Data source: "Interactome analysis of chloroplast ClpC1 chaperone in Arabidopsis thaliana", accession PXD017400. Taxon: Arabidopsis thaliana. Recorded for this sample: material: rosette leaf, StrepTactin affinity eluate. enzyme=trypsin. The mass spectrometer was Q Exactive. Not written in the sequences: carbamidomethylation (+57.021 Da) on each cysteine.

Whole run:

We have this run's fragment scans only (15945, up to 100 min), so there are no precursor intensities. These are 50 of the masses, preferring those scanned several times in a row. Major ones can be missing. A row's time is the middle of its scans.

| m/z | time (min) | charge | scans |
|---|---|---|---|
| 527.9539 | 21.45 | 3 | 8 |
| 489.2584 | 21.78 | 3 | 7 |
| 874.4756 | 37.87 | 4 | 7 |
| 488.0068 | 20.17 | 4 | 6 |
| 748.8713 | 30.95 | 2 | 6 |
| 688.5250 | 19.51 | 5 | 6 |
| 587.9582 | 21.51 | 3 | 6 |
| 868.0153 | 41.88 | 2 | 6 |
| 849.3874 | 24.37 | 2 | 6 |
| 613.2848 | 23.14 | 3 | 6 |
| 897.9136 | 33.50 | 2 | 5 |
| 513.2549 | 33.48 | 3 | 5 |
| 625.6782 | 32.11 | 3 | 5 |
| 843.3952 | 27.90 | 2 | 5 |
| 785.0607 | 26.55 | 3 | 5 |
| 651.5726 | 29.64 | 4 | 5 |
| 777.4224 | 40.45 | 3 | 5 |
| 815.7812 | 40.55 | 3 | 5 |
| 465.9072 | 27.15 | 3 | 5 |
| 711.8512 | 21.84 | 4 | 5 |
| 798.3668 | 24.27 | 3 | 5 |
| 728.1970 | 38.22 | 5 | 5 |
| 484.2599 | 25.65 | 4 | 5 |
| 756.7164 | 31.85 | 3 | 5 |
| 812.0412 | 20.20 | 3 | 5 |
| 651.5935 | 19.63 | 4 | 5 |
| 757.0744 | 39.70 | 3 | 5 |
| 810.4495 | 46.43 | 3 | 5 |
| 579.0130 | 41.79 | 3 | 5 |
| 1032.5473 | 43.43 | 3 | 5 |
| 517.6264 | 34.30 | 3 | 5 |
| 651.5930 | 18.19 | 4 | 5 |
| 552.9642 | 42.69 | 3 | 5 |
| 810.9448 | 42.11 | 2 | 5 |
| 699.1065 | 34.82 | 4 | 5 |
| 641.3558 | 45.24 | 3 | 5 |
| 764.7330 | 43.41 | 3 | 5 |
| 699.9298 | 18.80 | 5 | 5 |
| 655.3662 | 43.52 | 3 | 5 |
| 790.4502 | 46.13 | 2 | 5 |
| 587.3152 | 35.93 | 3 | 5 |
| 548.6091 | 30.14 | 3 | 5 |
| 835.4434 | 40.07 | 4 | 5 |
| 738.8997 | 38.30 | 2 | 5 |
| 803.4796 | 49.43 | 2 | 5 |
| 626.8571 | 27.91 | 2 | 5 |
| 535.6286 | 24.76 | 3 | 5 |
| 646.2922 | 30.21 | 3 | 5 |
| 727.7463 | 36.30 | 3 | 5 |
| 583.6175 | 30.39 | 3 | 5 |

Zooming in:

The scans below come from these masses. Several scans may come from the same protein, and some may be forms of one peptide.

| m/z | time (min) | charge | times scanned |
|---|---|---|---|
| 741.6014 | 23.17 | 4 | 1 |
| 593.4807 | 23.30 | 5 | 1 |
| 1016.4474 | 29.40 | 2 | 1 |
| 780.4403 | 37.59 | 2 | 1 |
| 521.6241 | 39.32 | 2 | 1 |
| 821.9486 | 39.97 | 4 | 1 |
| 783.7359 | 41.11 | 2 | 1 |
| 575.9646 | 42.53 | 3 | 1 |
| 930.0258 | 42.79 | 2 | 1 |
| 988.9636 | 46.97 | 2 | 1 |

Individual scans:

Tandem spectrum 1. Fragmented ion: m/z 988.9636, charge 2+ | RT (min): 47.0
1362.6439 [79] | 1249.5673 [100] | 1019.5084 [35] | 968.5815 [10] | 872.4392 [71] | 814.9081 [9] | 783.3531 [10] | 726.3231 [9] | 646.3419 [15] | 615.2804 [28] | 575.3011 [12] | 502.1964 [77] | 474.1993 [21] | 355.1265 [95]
Ions assigned: 355.13 -> b3, 474.20 -> a4, 502.20 -> b4, 575.30 -> y5, 615.28 -> b5, 646.34 -> y6, 872.44 -> y8, 1019.51 -> y9, 1249.57 -> y11, 1362.64 -> y12
Sequence: [Gln->pyro-Glu]-QDQFLLDDFPEAGEIEK
Match probability: 99%

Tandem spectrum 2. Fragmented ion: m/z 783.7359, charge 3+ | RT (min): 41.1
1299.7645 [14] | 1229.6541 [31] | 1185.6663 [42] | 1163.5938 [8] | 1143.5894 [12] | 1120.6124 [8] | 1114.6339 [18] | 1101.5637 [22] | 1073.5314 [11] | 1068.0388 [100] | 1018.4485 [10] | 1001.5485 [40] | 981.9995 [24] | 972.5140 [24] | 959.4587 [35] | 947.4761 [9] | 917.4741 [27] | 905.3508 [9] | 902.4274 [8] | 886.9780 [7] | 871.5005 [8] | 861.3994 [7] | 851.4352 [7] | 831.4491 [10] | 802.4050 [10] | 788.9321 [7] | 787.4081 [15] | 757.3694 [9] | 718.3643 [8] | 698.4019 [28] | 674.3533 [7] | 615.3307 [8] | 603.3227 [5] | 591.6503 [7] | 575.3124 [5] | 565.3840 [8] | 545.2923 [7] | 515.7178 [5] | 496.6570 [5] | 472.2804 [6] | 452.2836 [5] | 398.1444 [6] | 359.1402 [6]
Ions assigned: no ion series assigned
Sequence: unknown

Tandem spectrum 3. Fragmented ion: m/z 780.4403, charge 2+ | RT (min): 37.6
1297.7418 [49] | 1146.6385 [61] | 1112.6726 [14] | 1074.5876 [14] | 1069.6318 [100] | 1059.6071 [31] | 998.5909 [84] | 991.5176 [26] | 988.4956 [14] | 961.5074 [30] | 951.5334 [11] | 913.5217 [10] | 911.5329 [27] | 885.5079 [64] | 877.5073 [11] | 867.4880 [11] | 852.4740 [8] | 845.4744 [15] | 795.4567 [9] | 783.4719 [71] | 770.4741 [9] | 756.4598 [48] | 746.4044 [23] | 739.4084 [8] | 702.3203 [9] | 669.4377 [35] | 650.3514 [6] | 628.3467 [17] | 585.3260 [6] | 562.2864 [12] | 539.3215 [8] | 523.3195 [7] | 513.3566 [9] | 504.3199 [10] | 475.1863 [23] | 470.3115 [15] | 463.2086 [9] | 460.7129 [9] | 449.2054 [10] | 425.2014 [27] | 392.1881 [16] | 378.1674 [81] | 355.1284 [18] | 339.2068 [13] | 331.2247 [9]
Ions assigned: 339.21 -> internal PLQ, 378.17 -> b3, 562.29 -> b5, 669.44 -> y6, 756.46 -> y7, 867.49 -> y8-H2O, 885.51 -> y8, 988.50 -> b9, 998.59 -> y9, 1069.63 -> y10, 1297.74 -> y12
Sequence: VYDIAIESPLQLAK
Match probability: 99%

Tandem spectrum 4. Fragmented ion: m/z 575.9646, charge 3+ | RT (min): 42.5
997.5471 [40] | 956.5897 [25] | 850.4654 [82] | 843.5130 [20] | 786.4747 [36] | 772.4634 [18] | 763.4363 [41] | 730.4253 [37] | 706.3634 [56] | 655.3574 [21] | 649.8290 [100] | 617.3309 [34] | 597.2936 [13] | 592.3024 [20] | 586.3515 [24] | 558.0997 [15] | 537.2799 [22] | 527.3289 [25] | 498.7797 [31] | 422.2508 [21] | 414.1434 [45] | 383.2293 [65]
Ions assigned: 422.25 -> y3, 537.28 -> y4, 592.30 -> y10++, 649.83 -> y11++, 706.36 -> y12++, 763.44 -> y6, 786.47 -> y7-CH4SO, 850.47 -> y7, 997.55 -> y8
Sequence: SNLIDDAFSILDKM[Oxidation]K
Match probability: 99%

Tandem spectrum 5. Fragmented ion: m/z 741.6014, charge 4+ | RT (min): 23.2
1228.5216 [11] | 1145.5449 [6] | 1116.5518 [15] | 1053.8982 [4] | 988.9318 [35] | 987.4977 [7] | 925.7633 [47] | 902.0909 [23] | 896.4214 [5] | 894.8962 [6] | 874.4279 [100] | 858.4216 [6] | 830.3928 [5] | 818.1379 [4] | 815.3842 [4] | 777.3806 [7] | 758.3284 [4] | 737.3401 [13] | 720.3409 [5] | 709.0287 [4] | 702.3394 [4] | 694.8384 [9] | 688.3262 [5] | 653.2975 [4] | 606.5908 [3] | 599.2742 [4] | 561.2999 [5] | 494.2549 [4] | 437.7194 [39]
Ions assigned: 437.72 -> y7++, 494.25 -> y8++, 561.30 -> y4, 737.34 -> prec-NH3++++, 777.38 -> y6, 830.39 -> y14++, 874.43 -> y7, 902.09 -> y22+++, 925.76 -> y23+++, 987.50 -> y8, 988.93 -> b17++, 1116.55 -> y9
Sequence: STADEEEERKEVSEEVEIPSEKEER
Match probability: 90%

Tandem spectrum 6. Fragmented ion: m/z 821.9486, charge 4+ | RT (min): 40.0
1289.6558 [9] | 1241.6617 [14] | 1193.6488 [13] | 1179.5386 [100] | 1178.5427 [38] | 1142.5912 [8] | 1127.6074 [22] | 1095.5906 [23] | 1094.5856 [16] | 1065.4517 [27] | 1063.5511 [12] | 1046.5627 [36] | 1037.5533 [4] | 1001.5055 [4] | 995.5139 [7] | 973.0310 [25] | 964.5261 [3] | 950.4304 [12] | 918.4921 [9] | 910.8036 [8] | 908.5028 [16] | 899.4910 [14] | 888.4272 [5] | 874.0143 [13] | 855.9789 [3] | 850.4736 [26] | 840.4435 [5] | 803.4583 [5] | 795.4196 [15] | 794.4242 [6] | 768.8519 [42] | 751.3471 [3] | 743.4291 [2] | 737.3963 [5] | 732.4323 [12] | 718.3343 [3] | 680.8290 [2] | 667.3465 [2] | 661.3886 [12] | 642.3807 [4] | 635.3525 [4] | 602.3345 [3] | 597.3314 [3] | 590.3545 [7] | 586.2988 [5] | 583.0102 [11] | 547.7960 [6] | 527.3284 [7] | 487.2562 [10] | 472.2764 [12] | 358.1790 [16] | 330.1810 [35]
Ions assigned: 472.28 -> y4-NH3, 527.33 -> b5, 547.80 -> b10++, 590.35 -> y5, 597.33 -> b11++, 661.39 -> y6, 667.35 -> internal PPEPFV, 732.43 -> y7, 803.46 -> y8, 850.47 -> b8, 855.98 -> y16++, 899.49 -> y17++, 918.49 -> y9, 964.53 -> y18-NH3++, 973.03 -> y18++, 1037.55 -> y19-H2O++, 1046.56 -> y19++, 1094.59 -> b10, 1095.59 -> prec+++, 1127.61 -> b20++, 1142.59 -> y11-H2O, 1193.65 -> b11, 1241.66 -> b22++
Sequence: KPTVTPPEPFVFFSPRPVTELDAAATTLQK
Match probability: 90%

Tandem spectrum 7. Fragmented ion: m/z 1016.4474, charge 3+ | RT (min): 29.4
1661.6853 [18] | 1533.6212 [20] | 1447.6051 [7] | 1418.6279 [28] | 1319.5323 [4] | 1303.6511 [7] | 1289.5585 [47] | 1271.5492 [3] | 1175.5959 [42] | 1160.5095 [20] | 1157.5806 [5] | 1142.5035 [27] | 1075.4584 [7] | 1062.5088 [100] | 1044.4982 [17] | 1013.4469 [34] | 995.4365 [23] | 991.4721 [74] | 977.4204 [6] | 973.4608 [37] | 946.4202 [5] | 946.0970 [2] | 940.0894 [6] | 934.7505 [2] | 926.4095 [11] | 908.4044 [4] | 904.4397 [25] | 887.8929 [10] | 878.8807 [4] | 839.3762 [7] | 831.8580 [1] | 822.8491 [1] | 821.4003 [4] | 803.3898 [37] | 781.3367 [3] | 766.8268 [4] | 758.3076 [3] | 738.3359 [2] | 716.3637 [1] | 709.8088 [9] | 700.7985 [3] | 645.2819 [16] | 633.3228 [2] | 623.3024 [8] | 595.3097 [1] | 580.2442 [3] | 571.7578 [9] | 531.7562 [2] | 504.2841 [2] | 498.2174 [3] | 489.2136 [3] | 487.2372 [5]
Ions assigned: no ion series assigned
Sequence: not identified

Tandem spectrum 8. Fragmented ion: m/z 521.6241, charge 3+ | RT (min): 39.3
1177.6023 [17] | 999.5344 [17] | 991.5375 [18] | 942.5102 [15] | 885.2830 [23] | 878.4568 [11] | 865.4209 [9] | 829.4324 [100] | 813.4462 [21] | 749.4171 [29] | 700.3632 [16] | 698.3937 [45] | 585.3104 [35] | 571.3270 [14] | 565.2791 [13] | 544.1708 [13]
Ions assigned: 571.33 -> y5, 700.36 -> y6, 749.42 -> b6, 813.45 -> y7, 991.54 -> b8, 999.53 -> y8
Sequence: LALQHWLEAIDPR selected as M+1
Match probability: 90%

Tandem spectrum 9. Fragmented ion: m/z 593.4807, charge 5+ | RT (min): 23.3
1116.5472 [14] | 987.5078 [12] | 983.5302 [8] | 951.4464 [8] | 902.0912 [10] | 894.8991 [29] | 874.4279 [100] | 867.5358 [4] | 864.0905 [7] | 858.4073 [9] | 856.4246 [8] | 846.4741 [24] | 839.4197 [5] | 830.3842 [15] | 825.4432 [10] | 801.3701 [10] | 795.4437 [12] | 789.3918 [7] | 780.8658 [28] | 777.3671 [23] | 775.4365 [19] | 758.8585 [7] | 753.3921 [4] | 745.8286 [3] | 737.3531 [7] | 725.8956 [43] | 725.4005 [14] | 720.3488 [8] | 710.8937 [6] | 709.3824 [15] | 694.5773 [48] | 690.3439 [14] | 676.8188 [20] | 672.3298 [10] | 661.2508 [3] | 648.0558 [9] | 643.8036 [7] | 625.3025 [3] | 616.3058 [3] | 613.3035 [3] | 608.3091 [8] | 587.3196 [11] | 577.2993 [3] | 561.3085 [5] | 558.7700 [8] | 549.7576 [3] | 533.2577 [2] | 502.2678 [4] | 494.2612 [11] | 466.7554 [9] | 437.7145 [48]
Same neutral mass as scan 5, in a different charge state and at about the same time. Recurring here: scan 5's y4, y6, y7, y7++, y8, y8++, y9 and y22+++.
Ions assigned: 437.71 -> y7++, 494.26 -> y8++, 558.77 -> y9++, 561.31 -> y4, 608.31 -> y10++, 672.33 -> y5-H2O, 690.34 -> y5, 737.35 -> y12++, 745.83 -> b13++, 777.37 -> y6, 780.87 -> y13++, 856.42 -> y7-H2O, 874.43 -> y7, 902.09 -> y22+++, 987.51 -> y8, 1116.55 -> y9
Sequence: STADEEEERKEVSEEVEIPSEKEER
Match probability: 90%

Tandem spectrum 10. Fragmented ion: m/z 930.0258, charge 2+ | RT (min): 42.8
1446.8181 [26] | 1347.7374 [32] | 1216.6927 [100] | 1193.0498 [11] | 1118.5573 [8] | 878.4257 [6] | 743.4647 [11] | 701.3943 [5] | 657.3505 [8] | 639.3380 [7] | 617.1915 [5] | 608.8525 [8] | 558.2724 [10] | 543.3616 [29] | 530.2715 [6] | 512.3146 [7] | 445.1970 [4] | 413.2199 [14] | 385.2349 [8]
Ions assigned: 512.31 -> b5, 608.85 -> y11++, 743.46 -> y7, 1216.69 -> y11, 1347.74 -> y12, 1446.82 -> y13
Sequence: GELIVMPYNVSLPVSLK
Match probability: 90%

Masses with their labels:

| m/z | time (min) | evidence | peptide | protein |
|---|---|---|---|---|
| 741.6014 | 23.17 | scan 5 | STADEEEERKEVSEEVEIPSEKEER | IQM1 |
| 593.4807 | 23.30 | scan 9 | STADEEEERKEVSEEVEIPSEKEER | IQM1 |
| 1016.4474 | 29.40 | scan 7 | unknown | - |
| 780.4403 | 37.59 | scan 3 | VYDIAIESPLQLAK | OMR1 |
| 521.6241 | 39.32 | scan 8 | LALQHWLEAIDPR selected as M+1 | IQM1 (or a close relative) |
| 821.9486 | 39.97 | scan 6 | KPTVTPPEPFVFFSPRPVTELDAAATTLQK | IQM1 |
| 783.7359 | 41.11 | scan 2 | unknown | - |
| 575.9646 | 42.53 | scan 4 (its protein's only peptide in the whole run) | SNLIDDAFSILDKM[Oxidation]K | EMB2750 (rests on one peptide) |
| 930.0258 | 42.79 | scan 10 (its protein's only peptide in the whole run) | GELIVMPYNVSLPVSLK | RFS6 (rests on one peptide) |
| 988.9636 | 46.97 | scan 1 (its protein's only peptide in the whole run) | [Gln->pyro-Glu]-QDQFLLDDFPEAGEIEK | UGT92A1 (rests on one peptide) |

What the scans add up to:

- Scans 5, 6, 8 and 9: 3 peptides of IQ domain-containing protein IQM1 (IQM1, O82645). These scans cover residues 86-115, 189-201 and 380-404 of its 488 residues. 1 of the peptides could also come from a close relative.